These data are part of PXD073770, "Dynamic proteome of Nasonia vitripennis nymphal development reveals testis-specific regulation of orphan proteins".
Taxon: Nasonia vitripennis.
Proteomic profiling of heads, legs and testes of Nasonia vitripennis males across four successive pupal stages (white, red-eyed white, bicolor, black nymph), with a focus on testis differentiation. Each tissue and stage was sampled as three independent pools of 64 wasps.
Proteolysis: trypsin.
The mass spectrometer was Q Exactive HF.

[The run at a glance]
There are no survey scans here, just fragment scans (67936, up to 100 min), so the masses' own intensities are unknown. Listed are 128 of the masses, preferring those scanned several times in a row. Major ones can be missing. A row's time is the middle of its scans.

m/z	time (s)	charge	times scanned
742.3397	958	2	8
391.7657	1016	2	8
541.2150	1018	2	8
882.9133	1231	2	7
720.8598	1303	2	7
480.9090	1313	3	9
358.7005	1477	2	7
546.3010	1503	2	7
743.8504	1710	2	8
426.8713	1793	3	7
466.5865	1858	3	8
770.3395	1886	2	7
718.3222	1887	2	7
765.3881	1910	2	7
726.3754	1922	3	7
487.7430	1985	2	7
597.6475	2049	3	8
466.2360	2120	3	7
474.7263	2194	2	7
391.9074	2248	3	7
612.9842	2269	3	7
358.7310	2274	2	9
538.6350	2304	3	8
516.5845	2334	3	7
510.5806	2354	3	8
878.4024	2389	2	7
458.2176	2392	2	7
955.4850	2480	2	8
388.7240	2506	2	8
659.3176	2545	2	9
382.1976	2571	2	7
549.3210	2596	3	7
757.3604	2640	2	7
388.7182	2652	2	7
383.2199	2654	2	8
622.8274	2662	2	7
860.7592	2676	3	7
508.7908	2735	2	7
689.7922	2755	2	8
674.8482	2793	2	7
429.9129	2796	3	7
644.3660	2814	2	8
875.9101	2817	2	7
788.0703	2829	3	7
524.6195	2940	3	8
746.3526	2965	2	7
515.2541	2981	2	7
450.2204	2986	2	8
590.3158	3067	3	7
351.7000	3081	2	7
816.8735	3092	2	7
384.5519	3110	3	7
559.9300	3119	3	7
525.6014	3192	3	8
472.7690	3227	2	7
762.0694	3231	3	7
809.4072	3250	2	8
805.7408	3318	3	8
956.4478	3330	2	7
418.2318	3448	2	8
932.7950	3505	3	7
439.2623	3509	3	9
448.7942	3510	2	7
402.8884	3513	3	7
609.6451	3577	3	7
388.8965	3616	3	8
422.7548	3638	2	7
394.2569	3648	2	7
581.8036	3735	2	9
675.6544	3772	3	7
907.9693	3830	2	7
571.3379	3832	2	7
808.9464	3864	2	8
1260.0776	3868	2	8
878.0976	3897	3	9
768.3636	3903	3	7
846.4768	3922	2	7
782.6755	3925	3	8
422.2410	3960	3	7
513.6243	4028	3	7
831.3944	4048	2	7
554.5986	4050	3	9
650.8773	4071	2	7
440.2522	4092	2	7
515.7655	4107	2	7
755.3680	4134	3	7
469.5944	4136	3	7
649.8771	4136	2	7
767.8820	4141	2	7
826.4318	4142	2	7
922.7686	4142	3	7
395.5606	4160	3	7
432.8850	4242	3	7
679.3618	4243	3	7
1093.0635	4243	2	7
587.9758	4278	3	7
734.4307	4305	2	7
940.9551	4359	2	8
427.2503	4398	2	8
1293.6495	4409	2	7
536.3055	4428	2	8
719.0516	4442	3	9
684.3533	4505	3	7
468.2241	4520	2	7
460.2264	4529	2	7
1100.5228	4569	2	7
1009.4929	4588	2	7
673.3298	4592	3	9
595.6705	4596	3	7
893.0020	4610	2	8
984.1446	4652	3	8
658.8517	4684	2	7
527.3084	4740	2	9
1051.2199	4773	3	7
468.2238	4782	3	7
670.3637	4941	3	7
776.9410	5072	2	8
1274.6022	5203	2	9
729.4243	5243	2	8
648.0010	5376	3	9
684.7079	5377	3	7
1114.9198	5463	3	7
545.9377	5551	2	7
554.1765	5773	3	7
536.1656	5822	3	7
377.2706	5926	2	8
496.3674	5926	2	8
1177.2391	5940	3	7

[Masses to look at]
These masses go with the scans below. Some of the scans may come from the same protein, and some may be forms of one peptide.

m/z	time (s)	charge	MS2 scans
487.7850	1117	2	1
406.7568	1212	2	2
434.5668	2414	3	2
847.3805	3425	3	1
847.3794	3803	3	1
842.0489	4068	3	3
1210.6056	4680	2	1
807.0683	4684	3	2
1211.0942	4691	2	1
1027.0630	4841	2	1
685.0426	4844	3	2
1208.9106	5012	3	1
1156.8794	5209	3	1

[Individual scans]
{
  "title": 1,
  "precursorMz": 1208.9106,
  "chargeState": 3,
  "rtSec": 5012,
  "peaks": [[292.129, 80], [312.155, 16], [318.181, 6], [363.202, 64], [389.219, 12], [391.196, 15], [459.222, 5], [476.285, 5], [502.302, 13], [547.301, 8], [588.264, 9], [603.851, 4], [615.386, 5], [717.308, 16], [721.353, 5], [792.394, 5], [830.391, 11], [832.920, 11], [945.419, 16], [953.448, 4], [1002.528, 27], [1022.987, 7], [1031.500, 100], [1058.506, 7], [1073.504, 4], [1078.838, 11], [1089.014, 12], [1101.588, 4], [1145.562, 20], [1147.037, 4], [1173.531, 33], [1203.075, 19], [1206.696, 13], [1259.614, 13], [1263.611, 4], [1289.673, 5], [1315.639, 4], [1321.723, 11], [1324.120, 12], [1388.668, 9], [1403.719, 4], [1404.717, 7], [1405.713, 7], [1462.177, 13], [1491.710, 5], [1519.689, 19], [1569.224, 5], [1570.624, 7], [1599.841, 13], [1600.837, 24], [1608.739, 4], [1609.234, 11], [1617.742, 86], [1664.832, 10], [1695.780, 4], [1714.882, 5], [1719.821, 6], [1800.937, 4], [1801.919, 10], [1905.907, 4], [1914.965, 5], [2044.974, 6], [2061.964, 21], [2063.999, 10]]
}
Sequences that fit:
1. YAGVPVDFEEIDIDPNADNNDDLNYAITSIRR: 0.99
From: Isopropylmalate dehydrogenase-like domain-containing protein (100115918, A0A7M7G1W7)
Identified fragments:
ion	m/z
y9²⁺	547.301
y10	1206.696
y10²⁺	603.851
y11	1321.723
y14	1664.832
y14²⁺	832.920
y18	2061.964
y18²⁺	1031.500
y19²⁺	1089.014
y20²⁺	1145.562
y21²⁺	1203.075
y22²⁺	1259.614
y23²⁺	1324.120
y24²⁺	1388.668
y25²⁺	1462.177
y26²⁺	1519.689
y27²⁺	1569.224
y28²⁺	1617.742
y30²⁺	1695.780
b3	292.129
b4	391.196
y18-NH3	2044.974
y18-NH3²⁺	1022.987
y23-NH3²⁺	1315.639
y28-H2O²⁺	1608.739
y28-NH3²⁺	1609.234
a4	363.202
int PVD	312.155
int PVDF	459.222
int PVDFE	588.264
int PVDFEE	717.308
Likely co-fragmented peptide: AFVAIISNPVNSTVPIASEVMQK/2 at m/z 1208.15, with b3 318.181, b4 389.219, b5 502.302, b6 615.386, y6 721.353, y7 792.394, y9 1002.528, y10 1101.588, y12 1289.673, y13 1403.719, y15 1599.841

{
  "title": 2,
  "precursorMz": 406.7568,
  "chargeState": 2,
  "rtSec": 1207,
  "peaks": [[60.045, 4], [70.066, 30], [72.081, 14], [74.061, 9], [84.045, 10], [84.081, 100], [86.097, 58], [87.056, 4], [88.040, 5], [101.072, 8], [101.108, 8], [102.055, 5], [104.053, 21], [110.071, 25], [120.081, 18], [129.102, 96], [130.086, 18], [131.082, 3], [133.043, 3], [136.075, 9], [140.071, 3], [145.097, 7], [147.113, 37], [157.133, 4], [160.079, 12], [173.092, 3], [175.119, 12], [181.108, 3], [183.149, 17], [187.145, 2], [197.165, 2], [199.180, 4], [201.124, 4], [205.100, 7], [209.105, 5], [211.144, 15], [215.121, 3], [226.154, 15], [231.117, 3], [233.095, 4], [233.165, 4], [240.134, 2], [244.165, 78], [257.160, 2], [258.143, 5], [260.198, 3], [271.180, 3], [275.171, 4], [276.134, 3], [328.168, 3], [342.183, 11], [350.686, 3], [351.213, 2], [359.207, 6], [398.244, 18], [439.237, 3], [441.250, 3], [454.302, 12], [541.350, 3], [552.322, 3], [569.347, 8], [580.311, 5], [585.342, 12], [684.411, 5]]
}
Sequences that fit:
1. KVMPIPK: 0.99
From: Isopropylmalate dehydrogenase-like domain-containing protein (100115918, A0A7M7G1W7)
Identified fragments:
ion	m/z
y1	147.113
y2	244.165
y4	454.302
y5	585.342
y6	684.411
b3	359.207
b5	569.347
y1-H2O	129.102
y1-NH3	130.086
y2-H2O	226.154
b2-NH3	211.144
b3-NH3	342.183
b4-NH3	439.237
b5-NH3	552.322
a1	101.108
a5	541.350
precursor-NH3²⁺	398.244
int VM	231.117
int VMP	328.168
int VMPI	441.250
Imm-P	70.066
Imm-V	72.081
Imm-K-NH3	84.081
Imm-L/I	86.097
Imm-M	104.053

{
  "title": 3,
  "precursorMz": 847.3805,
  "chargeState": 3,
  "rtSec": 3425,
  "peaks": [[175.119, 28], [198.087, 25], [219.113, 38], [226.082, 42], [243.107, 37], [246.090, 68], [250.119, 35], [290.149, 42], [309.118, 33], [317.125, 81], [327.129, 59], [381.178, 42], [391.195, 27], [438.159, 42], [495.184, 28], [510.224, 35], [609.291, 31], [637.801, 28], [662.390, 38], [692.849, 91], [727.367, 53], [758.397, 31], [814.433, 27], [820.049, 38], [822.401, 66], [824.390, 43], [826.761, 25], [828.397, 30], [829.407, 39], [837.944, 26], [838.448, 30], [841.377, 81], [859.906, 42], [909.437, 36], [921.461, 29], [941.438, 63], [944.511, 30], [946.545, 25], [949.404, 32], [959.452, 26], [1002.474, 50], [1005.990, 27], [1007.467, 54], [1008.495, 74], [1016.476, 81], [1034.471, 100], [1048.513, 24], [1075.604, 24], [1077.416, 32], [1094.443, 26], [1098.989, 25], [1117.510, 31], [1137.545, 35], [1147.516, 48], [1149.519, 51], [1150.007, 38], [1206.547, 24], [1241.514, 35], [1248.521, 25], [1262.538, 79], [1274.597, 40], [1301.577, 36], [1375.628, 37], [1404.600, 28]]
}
Sequences that fit:
1. QNTEGEYAMLEHESVGGVVESM(+15.99)K: 0.99
From: Isopropylmalate dehydrogenase-like domain-containing protein (100115918, A0A7M7G1W7)
Identified fragments:
ion	m/z
y3	381.178
y4	510.224
y5	609.291
y8	822.401
y9	921.461
y10	1008.495
y11	1137.545
y12	1274.597
y12²⁺	637.801
y15²⁺	824.390
y16²⁺	859.906
y17²⁺	941.438
y19²⁺	1034.471
y20²⁺	1098.989
y21²⁺	1149.519
y22²⁺	1206.547
b2	243.107
y17-CH4SO²⁺	909.437
y19-CH4SO²⁺	1002.474
y21-CH4SO²⁺	1117.510
b2-NH3	226.082
b3-NH3	327.129
b11-H2O	1248.521
precursor-H2O³⁺	841.377

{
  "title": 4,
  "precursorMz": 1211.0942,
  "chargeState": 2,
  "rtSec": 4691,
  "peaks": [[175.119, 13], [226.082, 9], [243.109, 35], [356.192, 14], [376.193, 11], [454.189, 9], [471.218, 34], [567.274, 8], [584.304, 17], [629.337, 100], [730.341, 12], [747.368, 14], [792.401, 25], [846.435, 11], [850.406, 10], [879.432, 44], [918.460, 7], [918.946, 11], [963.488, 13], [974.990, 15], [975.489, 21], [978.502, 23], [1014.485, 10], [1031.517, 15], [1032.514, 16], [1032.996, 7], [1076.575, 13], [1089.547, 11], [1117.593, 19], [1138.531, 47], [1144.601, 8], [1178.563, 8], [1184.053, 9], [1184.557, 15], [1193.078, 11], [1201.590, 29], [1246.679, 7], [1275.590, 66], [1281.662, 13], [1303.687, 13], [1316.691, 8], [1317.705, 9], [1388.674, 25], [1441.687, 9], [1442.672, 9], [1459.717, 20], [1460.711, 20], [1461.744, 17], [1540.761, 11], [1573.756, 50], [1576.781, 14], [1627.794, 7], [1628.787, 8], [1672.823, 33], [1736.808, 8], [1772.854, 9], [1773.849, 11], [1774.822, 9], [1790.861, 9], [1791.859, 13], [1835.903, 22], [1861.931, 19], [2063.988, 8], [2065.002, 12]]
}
Sequences that fit:
1. NQLDLYVNALHC(+57.02)VSYPGVNSR selected as M+2: 0.99
From: Isopropylmalate dehydrogenase-like domain-containing protein (100115918, A0A7M7G1W7)
Identified fragments:
ion	m/z
y1	175.119
y3	376.193
y6	629.337
y7	792.401
y8	879.432
y9	978.502
y10	1138.531
y11	1275.590
y12	1388.674
y13	1459.717
y14	1573.756
y15	1672.823
y16	1835.903
y17²⁺	974.990
y18	2063.988
b2	243.109
b3	356.192
b4	471.218
b5	584.304
b6	747.368
b7	846.435
b9	1031.517
b10	1144.601
b11	1281.662
b12	1441.687
b13	1540.761
b14	1627.794
b15	1790.861
b2-NH3	226.082
b4-NH3	454.189
b5-NH3	567.274
b6-NH3	730.341
b9-NH3	1014.485
b15-H2O	1772.854
precursor-NH3²⁺	1201.590
y17²⁺ isotope	975.489
b9 isotope	1032.514
y13 isotope	1460.711
b14 isotope	1628.787
b15-H2O isotope	1773.849
b15 isotope	1791.859
y18 isotope	2065.002

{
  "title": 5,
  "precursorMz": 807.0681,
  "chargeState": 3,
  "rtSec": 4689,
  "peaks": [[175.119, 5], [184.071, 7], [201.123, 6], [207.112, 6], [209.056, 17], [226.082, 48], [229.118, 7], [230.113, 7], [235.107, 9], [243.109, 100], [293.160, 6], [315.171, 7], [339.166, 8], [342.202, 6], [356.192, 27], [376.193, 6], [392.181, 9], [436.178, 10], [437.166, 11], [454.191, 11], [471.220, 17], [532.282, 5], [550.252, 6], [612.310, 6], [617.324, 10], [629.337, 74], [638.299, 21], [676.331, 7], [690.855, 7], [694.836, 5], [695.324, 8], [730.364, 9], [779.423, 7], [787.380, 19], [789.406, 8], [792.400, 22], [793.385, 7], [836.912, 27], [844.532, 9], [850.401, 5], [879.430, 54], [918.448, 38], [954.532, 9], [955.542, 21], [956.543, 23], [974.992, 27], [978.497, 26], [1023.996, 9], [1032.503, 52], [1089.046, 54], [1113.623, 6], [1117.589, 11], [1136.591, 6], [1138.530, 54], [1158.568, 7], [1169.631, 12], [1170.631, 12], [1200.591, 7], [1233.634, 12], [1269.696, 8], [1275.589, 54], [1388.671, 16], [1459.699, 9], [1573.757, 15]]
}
Sequences that fit:
1. NQLDLYVNALHC(+57.02)VSYPGVNSR: 0.99
From: Isopropylmalate dehydrogenase-like domain-containing protein (100115918, A0A7M7G1W7)
Identified fragments:
ion	m/z
y1	175.119
y3	376.193
y5	532.282
y6	629.337
y6²⁺	315.171
y7	792.400
y8	879.430
y9	978.497
y10	1138.530
y11	1275.589
y11²⁺	638.299
y12	1388.671
y12²⁺	694.836
y13	1459.699
y13²⁺	730.364
y14	1573.757
y14²⁺	787.380
y15²⁺	836.912
y16²⁺	918.448
y17²⁺	974.992
y18²⁺	1032.503
y19²⁺	1089.046
b2	243.109
b3	356.192
b4	471.220
y6-NH3	612.310
y18-NH3²⁺	1023.996
b2-NH3	226.082
b3-NH3	339.166
b4-NH3	454.191
int LD-CO	201.123
int LD	229.118
int LDL	342.202
int DLY	392.181

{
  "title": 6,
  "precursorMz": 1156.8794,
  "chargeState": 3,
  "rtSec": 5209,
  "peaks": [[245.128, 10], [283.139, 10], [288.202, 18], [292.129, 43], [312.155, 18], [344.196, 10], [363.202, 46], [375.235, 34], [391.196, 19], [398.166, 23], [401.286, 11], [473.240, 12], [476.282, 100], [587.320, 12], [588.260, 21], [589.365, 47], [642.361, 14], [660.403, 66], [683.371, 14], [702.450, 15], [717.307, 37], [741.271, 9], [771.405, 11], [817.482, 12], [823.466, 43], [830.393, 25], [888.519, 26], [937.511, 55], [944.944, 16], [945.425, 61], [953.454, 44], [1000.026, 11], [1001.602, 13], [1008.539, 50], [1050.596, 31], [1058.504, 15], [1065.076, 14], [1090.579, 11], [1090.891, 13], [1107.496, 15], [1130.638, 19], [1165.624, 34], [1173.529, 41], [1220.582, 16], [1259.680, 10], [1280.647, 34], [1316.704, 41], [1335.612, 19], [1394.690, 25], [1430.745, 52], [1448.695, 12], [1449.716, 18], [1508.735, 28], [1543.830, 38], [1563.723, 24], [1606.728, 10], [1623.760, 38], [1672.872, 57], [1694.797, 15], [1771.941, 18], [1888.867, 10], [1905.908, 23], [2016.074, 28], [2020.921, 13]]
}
Compared with scan 1, the neutral mass is about 156.09 Da lighter. The peaks in common include scan 1's b3 and b4. Moved by the same mass, divided by the ion's charge: scan 1's y10 to 1050.596 (y9 here), y11 to 1165.624 (y10 here), y14 to 1508.735 (y13 here), y18 to 1905.908 (y17 here), y18²⁺ to 953.454 (y17²⁺ here).
Sequences that fit:
1. YAGVPVDFEEIDIDPNADNNDDLNYAITSIR: 0.99
From: Isopropylmalate dehydrogenase-like domain-containing protein (100115918, A0A7M7G1W7)
Identified fragments:
ion	m/z
y2	288.202
y3	375.235
y4	476.282
y5	589.365
y6	660.403
y7	823.466
y8	937.511
y9	1050.596
y10	1165.624
y11	1280.647
y12	1394.690
y13	1508.735
y14	1623.760
y15	1694.797
y17	1905.908
y17²⁺	953.454
y18	2020.921
b3	292.129
b4	391.196
b6	587.320
b10	1107.496
b11	1220.582
b12	1335.612
b13	1448.695
b14	1563.723
y14-NH3	1606.728
y17-NH3	1888.867
y17-NH3²⁺	944.944
y19-H2O²⁺	1058.504
a4	363.202
int PNA	283.139
int PVD	312.155
int DPNA	398.166
int PVDFEE	717.307
Likely co-fragmented peptide: GQLPFVELNGEEIADSTIILR/2 at m/z 1157.62, with y3 401.286, b6 642.361, y6 702.450, b7 771.405, y7 817.482, y8 888.519, y9 1001.602, y10 1130.638, y11 1259.680, y12 1316.704, y13 1430.745, y14 1543.830, y15 1672.872, y16 1771.941, y18 2016.074

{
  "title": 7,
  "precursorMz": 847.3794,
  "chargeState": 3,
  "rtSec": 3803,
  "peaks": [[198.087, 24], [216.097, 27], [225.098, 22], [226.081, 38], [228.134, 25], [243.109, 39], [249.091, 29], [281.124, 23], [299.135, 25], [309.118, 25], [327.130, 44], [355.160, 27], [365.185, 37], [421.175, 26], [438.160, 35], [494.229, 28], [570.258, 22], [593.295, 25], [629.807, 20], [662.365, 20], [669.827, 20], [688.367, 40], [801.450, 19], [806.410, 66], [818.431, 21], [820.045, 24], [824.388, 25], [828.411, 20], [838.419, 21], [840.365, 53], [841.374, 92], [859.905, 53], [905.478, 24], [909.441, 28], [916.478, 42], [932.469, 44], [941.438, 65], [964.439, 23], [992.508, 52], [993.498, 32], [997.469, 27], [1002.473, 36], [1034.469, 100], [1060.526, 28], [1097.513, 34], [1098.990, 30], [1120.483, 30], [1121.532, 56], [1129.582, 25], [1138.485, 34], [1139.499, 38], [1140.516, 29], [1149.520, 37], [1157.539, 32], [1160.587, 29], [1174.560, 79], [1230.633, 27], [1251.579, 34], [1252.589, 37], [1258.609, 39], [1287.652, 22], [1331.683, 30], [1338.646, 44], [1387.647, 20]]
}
Same precursor as scan 3, but 6 min later. A modification may sit on another residue here, which would move the fragments between the two sites. Shared peaks include that scan's b2, y15²⁺, y16²⁺, y17²⁺, y19²⁺, y20²⁺ and y21²⁺.
Sequences that fit:
1. QNTEGEYAM(+15.99)LEHESVGGVVESMK: 0.99
From: Isopropylmalate dehydrogenase-like domain-containing protein (100115918, A0A7M7G1W7)
Identified fragments:
ion	m/z
y3	365.185
y4	494.229
y5	593.295
y8	806.410
y9	905.478
y10	992.508
y12	1258.609
y12²⁺	629.807
y13	1387.647
y15²⁺	824.388
y16²⁺	859.905
y17²⁺	941.438
y19²⁺	1034.469
y20²⁺	1098.990
y21²⁺	1149.520
b2	243.109
y17-CH4SO²⁺	909.441
y19-CH4SO²⁺	1002.473
y21-H2O²⁺	1140.516
b2-H2O	225.098
b2-NH3	226.081
b3-NH3	327.130
precursor-H2O³⁺	841.374
int NT-H2O	198.087
int NT	216.097

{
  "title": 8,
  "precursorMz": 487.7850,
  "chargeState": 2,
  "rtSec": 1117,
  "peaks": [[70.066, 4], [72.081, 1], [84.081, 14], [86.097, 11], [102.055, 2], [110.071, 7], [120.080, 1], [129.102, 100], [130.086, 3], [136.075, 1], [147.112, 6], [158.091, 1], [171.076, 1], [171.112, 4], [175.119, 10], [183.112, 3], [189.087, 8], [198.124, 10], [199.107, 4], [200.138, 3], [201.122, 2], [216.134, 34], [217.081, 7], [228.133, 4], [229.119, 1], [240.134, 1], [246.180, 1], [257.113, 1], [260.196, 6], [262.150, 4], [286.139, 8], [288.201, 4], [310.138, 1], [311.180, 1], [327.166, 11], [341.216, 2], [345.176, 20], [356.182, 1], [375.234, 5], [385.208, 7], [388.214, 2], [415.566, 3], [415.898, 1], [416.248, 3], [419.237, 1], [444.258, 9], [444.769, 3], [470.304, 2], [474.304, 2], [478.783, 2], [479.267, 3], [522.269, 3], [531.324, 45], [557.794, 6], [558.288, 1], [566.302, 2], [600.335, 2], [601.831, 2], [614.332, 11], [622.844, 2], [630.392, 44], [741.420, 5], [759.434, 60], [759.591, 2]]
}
Sequences that fit:
1. SKEVGVLSR: 0.99
From: Isopropylmalate dehydrogenase-like domain-containing protein (100115918, A0A7M7G1W7)
Identified fragments:
ion	m/z
y1	175.119
y2	262.150
y3	375.234
y4	474.304
y5	531.324
y6	630.392
y7	759.434
b2	216.134
b3	345.176
b6	600.335
y1-NH3	158.091
y7-H2O	741.420
b2-H2O	198.124
b2-NH3	199.107
b3-H2O	327.166
precursor-H2O²⁺	478.783
precursor-NH3²⁺	479.267
int LS-H2O	183.112
int LS	201.122
int EV	229.119
int EVG	286.139
int EVGV	385.208
Imm-V	72.081
Imm-K-NH3	84.081
Imm-L/I	86.097
Imm-E	102.055

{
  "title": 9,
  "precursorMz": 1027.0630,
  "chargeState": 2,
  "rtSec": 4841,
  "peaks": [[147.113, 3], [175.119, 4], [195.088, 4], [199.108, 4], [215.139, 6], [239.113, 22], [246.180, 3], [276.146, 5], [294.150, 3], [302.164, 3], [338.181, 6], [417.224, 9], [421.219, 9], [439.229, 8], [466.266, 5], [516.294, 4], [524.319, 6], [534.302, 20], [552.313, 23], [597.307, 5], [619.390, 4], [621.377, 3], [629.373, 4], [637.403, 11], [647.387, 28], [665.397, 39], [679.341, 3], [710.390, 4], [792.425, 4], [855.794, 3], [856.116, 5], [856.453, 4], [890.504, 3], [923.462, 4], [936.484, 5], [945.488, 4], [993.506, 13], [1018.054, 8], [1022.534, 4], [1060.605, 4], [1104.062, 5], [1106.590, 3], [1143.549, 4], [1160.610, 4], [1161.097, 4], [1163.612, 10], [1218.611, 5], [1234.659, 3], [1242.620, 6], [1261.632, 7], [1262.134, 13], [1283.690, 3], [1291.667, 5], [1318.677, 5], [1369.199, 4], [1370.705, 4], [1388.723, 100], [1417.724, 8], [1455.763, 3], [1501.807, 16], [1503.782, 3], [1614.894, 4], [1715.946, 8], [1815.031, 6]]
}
Sequences that fit:
1. HTVTLLPGAGIGPELMGYVK: 0.99
From: Isopropylmalate dehydrogenase-like domain-containing protein (100115918, A0A7M7G1W7)
Identified fragments:
ion	m/z
y1	147.113
y2	246.180
y4	466.266
y5	597.307
y6	710.390
y8	936.484
y9	993.506
y10	1106.590
y11	1163.612
y12	1234.659
y13	1291.667
y14	1388.723
y15	1501.807
y16	1614.894
y17	1715.946
b2	239.113
b3	338.181
b4	439.229
b5	552.313
b6	665.397
b9	890.504
b11	1060.605
y14-H2O	1370.705
b4-H2O	421.219
b5-H2O	534.302
b6-H2O	647.387
a5	524.319
a6	637.403
precursor-H2O²⁺	1018.054
int TL	215.139

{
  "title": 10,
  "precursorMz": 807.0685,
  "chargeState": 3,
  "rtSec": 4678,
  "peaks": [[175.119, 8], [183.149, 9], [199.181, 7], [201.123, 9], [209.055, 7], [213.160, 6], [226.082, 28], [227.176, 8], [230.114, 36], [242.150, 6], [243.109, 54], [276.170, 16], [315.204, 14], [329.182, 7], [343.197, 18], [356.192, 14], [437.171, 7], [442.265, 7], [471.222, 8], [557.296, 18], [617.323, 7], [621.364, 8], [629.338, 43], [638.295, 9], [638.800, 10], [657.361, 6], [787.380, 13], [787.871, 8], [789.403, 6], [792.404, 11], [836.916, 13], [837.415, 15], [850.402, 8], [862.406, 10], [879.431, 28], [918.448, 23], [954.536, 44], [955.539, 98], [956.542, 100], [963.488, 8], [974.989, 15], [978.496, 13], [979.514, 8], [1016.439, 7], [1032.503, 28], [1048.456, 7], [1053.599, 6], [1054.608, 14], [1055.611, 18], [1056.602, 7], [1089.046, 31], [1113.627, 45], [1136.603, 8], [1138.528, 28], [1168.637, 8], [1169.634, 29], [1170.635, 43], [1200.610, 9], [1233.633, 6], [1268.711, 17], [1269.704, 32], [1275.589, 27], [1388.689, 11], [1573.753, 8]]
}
Same precursor as scan 5 and at about the same time. Shared peaks include scan 5's y12, y14, y14²⁺, y15²⁺, y16²⁺, y17²⁺, y18²⁺ and y19²⁺.
Sequences that fit:
1. NQLDLYVNALHC(+57.02)VSYPGVNSR: 0.99
From: Isopropylmalate dehydrogenase-like domain-containing protein (100115918, A0A7M7G1W7)
Identified fragments:
ion	m/z
y1	175.119
y6	629.338
y7	792.404
y8	879.431
y9	978.496
y10	1138.528
y11	1275.589
y11²⁺	638.295
y12	1388.689
y14	1573.753
y14²⁺	787.380
y15²⁺	836.916
y16²⁺	918.448
y17²⁺	974.989
y18²⁺	1032.503
y19²⁺	1089.046
b2	243.109
b3	356.192
b4	471.222
y8-NH3	862.406
b2-NH3	226.082
y11²⁺ isotope	638.800
y15²⁺ isotope	837.415

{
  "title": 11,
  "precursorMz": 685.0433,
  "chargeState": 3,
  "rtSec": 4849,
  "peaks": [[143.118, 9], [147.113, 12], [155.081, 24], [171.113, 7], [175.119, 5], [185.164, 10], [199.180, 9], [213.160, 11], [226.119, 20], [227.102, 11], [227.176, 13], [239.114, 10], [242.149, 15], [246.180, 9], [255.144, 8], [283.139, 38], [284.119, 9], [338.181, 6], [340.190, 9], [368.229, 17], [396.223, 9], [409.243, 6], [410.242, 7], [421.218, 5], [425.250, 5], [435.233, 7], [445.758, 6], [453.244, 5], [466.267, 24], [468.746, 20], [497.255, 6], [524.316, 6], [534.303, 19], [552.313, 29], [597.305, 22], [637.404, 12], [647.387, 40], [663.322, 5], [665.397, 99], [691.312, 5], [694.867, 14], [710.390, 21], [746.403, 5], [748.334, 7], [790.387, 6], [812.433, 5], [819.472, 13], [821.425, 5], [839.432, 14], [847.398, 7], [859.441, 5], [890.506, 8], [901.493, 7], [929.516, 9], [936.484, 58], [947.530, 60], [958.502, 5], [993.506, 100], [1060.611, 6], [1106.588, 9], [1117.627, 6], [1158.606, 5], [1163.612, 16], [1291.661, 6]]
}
The same neutral mass as scan 9, in a different charge state and at about the same time. The peaks in common include that scan's y4, y5, y6, y8, y9, y10, y11 and y13.
Sequences that fit:
1. HTVTLLPGAGIGPELMGYVK: 0.99
From: Isopropylmalate dehydrogenase-like domain-containing protein (100115918, A0A7M7G1W7)
Identified fragments:
ion	m/z
y1	147.113
y2	246.180
y3	409.243
y4	466.267
y5	597.305
y6	710.390
y7	839.432
y8	936.484
y8²⁺	468.746
y9	993.506
y9²⁺	497.255
y10	1106.588
y11	1163.612
y13	1291.661
y14²⁺	694.867
b2	239.114
b3	338.181
b5	552.313
b6	665.397
b8	819.472
b8²⁺	410.242
b9	890.506
b9²⁺	445.758
b10	947.530
b11	1060.611
b12	1117.627
y7-H2O	821.425
b4-H2O	421.218
b5-H2O	534.303
b6-H2O	647.387
b10-H2O	929.516
a5	524.316
a6	637.404
int GI-CO	143.118
int PG	155.081
int GI	171.113
int LL-CO	199.180
int PGA	226.119
int PE	227.102
int LL	227.176
int AGI	242.149
int PGAG	283.139
int PGAGI	396.223
int PGAGIG	453.244
int PELMGY	691.312

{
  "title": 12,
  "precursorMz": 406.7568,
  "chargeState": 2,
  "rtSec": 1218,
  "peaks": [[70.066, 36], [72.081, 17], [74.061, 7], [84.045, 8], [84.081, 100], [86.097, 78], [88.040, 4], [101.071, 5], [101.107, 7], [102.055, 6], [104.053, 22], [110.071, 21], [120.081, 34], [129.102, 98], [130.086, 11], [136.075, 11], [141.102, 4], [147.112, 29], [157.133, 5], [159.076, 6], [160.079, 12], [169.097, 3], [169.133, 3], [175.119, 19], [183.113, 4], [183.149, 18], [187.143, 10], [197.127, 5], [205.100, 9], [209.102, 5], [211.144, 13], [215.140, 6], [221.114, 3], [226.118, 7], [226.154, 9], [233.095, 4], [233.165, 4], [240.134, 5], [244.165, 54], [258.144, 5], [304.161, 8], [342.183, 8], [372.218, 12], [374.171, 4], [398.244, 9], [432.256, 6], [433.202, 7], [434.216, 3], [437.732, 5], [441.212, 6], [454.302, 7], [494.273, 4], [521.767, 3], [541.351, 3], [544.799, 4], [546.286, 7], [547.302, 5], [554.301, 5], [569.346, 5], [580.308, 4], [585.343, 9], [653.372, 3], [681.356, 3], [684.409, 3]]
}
The same precursor as scan 2 and at about the same time. Shared peaks include scan 2's b5, y1, y2, y4, y5 and y6.
Sequences that fit:
1. KVMPIPK: 0.99
From: Isopropylmalate dehydrogenase-like domain-containing protein (100115918, A0A7M7G1W7)
Identified fragments:
ion	m/z
y1	147.112
y2	244.165
y4	454.302
y5	585.343
y6	684.409
b5	569.346
y1-H2O	129.102
y1-NH3	130.086
y2-H2O	226.154
b2-NH3	211.144
b3-NH3	342.183
a1	101.107
a5	541.351
precursor-NH3²⁺	398.244
Imm-P	70.066
Imm-V	72.081
Imm-K-NH3	84.081
Imm-L/I	86.097
Imm-M	104.053

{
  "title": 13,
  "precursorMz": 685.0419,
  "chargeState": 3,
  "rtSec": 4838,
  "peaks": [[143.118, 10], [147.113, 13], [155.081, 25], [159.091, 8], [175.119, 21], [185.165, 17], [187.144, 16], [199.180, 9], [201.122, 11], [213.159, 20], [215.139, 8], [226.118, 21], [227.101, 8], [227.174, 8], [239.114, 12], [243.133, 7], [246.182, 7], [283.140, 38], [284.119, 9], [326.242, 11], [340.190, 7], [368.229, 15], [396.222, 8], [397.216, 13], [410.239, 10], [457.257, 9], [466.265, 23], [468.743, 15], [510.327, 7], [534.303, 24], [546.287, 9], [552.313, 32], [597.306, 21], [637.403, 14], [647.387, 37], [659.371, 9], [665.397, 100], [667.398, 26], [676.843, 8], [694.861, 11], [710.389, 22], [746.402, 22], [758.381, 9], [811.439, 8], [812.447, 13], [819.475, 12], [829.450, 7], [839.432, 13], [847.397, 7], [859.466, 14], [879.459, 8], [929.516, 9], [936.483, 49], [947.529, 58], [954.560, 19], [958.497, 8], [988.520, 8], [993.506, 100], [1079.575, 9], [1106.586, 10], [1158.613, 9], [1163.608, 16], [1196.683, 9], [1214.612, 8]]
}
Same precursor as scan 11 and at about the same time. Shared peaks include scan 11's y6, y7, y8, y8²⁺, y9, y10, y11 and y14²⁺.
Sequences that fit:
1. HTVTLLPGAGIGPELMGYVK: 0.99
From: Isopropylmalate dehydrogenase-like domain-containing protein (100115918, A0A7M7G1W7)
Identified fragments:
ion	m/z
y1	147.113
y2	246.182
y4	466.265
y5	597.306
y6	710.389
y7	839.432
y8	936.483
y8²⁺	468.743
y9	993.506
y10	1106.586
y11	1163.608
y14²⁺	694.861
b2	239.114
b5	552.313
b6	665.397
b8	819.475
b8²⁺	410.239
b10	947.529
b5-H2O	534.303
b6-H2O	647.387
b10-H2O	929.516
b13-H2O	1196.683
a6	637.403
int PG	155.081
int TL-CO	187.144
int LL-CO	199.180
int TV	201.122
int TL	215.139
int PGA	226.118
int PE	227.101
int LL	227.174
int EL	243.133
int PGAG	283.140
int PGAGI	396.222

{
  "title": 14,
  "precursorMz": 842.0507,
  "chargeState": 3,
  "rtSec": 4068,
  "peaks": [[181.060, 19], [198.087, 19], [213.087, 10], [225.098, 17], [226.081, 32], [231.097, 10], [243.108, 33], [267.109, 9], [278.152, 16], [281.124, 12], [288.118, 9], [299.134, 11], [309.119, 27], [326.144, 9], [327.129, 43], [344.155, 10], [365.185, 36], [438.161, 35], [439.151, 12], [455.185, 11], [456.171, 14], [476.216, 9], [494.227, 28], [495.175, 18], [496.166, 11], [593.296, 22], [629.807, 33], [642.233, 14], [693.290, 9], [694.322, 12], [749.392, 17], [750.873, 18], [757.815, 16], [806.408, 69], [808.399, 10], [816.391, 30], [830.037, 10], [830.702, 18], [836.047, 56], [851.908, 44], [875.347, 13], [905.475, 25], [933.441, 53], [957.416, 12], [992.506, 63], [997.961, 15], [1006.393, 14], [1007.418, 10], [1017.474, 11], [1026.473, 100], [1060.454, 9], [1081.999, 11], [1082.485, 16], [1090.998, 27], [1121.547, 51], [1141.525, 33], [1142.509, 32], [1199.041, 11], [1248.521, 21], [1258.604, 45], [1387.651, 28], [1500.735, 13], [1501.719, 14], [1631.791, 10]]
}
Against scan 7, this peptide measures about 15.99 Da lighter. Recurring here: scan 7's y4, y5, y8, y9, y10, y12, y12²⁺ and y13. Shifted by that mass, divided by the ion's charge: scan 7's y15²⁺ to 816.391, y16²⁺ to 851.908, y17²⁺ to 933.441, y19²⁺ to 1026.473, y20²⁺ to 1090.998.
Sequences that fit:
1. QNTEGEYAMLEHESVGGVVESMK: 0.99
From: Isopropylmalate dehydrogenase-like domain-containing protein (100115918, A0A7M7G1W7)
Identified fragments:
ion	m/z
y2	278.152
y3	365.185
y4	494.227
y5	593.296
y7	749.392
y8	806.408
y9	905.475
y10	992.506
y11	1121.547
y12	1258.604
y12²⁺	629.807
y13	1387.651
y13²⁺	694.322
y14	1500.735
y14²⁺	750.873
y15	1631.791
y15²⁺	816.391
y16²⁺	851.908
y17²⁺	933.441
y18²⁺	997.961
y19²⁺	1026.473
y20²⁺	1090.998
y21²⁺	1141.525
b2	243.108
b3	344.155
y4-H2O	476.216
y19-H2O²⁺	1017.474
y20-H2O²⁺	1081.999
y20-NH3²⁺	1082.485
b2-H2O	225.098
b2-NH3	226.081
b3-H2O	326.144
b3-NH3	327.129
b4-H2O	455.185
b4-NH3	456.171
b6-NH3	642.233
b8-H2O	875.347
b9-H2O	1006.393
b11-H2O	1248.521
b12-H2O²⁺	693.290
b13-H2O²⁺	757.815
b18-H2O²⁺	957.416
precursor-H2O³⁺	836.047
int TE-H2O	213.087
int TE	231.097
int EH	267.109
int TEG	288.118

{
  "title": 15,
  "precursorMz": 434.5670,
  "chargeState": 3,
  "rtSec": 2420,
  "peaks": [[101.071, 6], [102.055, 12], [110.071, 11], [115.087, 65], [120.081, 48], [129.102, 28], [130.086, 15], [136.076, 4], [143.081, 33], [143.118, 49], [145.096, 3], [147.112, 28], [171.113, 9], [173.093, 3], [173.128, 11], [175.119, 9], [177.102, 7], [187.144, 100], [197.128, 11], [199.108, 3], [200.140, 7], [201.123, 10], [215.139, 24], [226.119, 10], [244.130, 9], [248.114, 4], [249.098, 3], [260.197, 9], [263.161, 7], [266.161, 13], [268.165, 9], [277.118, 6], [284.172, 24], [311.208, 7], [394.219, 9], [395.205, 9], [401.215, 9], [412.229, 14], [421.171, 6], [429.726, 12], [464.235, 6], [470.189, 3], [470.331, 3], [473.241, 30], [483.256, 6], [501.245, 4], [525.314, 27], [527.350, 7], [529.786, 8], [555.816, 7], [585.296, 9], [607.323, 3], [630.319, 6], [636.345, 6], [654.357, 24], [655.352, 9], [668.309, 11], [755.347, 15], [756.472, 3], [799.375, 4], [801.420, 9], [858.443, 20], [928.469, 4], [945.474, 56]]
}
Sequences that fit:
1. AATLSGFEIQHK: 0.99
From: Isopropylmalate dehydrogenase-like domain-containing protein (100115918, A0A7M7G1W7)
Identified fragments:
ion	m/z
y1	147.112
y2	284.172
y3	412.229
y4	525.314
y4²⁺	263.161
y5	654.357
y6	801.420
y6²⁺	401.215
y7	858.443
y7²⁺	429.726
y8	945.474
y8²⁺	473.241
y9²⁺	529.786
b2	143.081
b3	244.130
y1-H2O	129.102
y1-NH3	130.086
y2-H2O	266.161
y3-H2O	394.219
y3-NH3	395.205
y5-H2O	636.345
y8-H2O²⁺	464.235
b3-H2O	226.119
b6-H2O	483.256
b7-H2O	630.319
a2	115.087
int AT-CO	145.096
int AT	173.093
int LS-CO	173.128
int TL-CO	187.144
int TL-H2O	197.128
int LS	201.123
int TL	215.139
int FE	277.118
int SGFE	421.171
Imm-Q	101.071
Imm-E	102.055
Imm-H	110.071
Imm-F	120.081

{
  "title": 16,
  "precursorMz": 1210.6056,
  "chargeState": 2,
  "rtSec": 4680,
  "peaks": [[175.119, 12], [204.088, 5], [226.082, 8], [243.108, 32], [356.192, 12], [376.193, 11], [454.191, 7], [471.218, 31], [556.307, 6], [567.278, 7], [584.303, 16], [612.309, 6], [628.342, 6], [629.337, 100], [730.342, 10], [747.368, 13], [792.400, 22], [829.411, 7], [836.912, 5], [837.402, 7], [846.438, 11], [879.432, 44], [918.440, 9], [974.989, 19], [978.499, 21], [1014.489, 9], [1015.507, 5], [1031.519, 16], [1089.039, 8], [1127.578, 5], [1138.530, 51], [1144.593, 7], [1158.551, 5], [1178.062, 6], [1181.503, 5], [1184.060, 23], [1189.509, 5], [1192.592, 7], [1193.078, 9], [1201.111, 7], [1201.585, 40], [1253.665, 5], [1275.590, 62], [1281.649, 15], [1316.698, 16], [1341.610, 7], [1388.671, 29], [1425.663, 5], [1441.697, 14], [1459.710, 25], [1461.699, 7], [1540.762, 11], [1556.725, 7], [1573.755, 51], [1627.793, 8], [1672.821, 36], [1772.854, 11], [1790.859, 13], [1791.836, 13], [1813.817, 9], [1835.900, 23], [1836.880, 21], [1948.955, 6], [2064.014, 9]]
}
Sequences that fit:
1. NQLDLYVNALHC(+57.02)VSYPGVNSR selected as M+1: 0.99
From: Isopropylmalate dehydrogenase-like domain-containing protein (100115918, A0A7M7G1W7)
Identified fragments:
ion	m/z
y1	175.119
y3	376.193
y6	629.337
y7	792.400
y8	879.432
y9	978.499
y10	1138.530
y11	1275.590
y12	1388.671
y13	1459.710
y14	1573.755
y15	1672.821
y15²⁺	836.912
y16	1835.900
y16²⁺	918.440
y17	1948.955
y17²⁺	974.989
y18	2064.014
y19²⁺	1089.039
b2	243.108
b3	356.192
b4	471.218
b5	584.303
b6	747.368
b7	846.438
b9	1031.519
b10	1144.593
b11	1281.649
b12	1441.697
b13	1540.762
b14	1627.793
b15	1790.859
y6-NH3	612.309
y14-NH3	1556.725
b2-NH3	226.082
b4-NH3	454.191
b5-NH3	567.278
b6-NH3	730.342
b7-NH3	829.411
b9-NH3	1014.489
b10-NH3	1127.578
b15-H2O	1772.854
a5	556.307
a11	1253.665
precursor-NH3²⁺	1201.585

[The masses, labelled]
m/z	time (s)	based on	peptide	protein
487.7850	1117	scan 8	SKEVGVLSR	Isopropylmalate dehydrogenase-like domain-containing protein (A0A7M7G1W7)
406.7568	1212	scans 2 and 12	KVMPIPK	Isopropylmalate dehydrogenase-like domain-containing protein (A0A7M7G1W7)
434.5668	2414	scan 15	AATLSGFEIQHK	Isopropylmalate dehydrogenase-like domain-containing protein (A0A7M7G1W7)
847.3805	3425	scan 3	QNTEGEYAMLEHESVGGVVESM(+15.99)K	Isopropylmalate dehydrogenase-like domain-containing protein (A0A7M7G1W7)
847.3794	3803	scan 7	QNTEGEYAM(+15.99)LEHESVGGVVESMK	Isopropylmalate dehydrogenase-like domain-containing protein (A0A7M7G1W7)
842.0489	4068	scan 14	QNTEGEYAMLEHESVGGVVESMK	Isopropylmalate dehydrogenase-like domain-containing protein (A0A7M7G1W7)
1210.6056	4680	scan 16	NQLDLYVNALHC(+57.02)VSYPGVNSR selected as M+1	Isopropylmalate dehydrogenase-like domain-containing protein (A0A7M7G1W7)
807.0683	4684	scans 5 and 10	NQLDLYVNALHC(+57.02)VSYPGVNSR	Isopropylmalate dehydrogenase-like domain-containing protein (A0A7M7G1W7)
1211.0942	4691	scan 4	NQLDLYVNALHC(+57.02)VSYPGVNSR selected as M+2	Isopropylmalate dehydrogenase-like domain-containing protein (A0A7M7G1W7)
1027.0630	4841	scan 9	HTVTLLPGAGIGPELMGYVK	Isopropylmalate dehydrogenase-like domain-containing protein (A0A7M7G1W7)
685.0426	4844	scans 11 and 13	HTVTLLPGAGIGPELMGYVK	Isopropylmalate dehydrogenase-like domain-containing protein (A0A7M7G1W7)
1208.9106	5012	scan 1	YAGVPVDFEEIDIDPNADNNDDLNYAITSIRR	Isopropylmalate dehydrogenase-like domain-containing protein (A0A7M7G1W7)
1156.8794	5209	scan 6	YAGVPVDFEEIDIDPNADNNDDLNYAITSIR	Isopropylmalate dehydrogenase-like domain-containing protein (A0A7M7G1W7)

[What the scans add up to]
- Scans 1, 2, 3, 4, 5, 6, 7, 8, 9, 10, 11, 12, 13, 14, 15 and 16: 8 peptides of Isopropylmalate dehydrogenase-like domain-containing protein (100115918, A0A7M7G1W7). These scans cover residues 24-35, 41-47, 54-73, 78-109, 122-130, 136-156 and 167-189 of its 386 residues.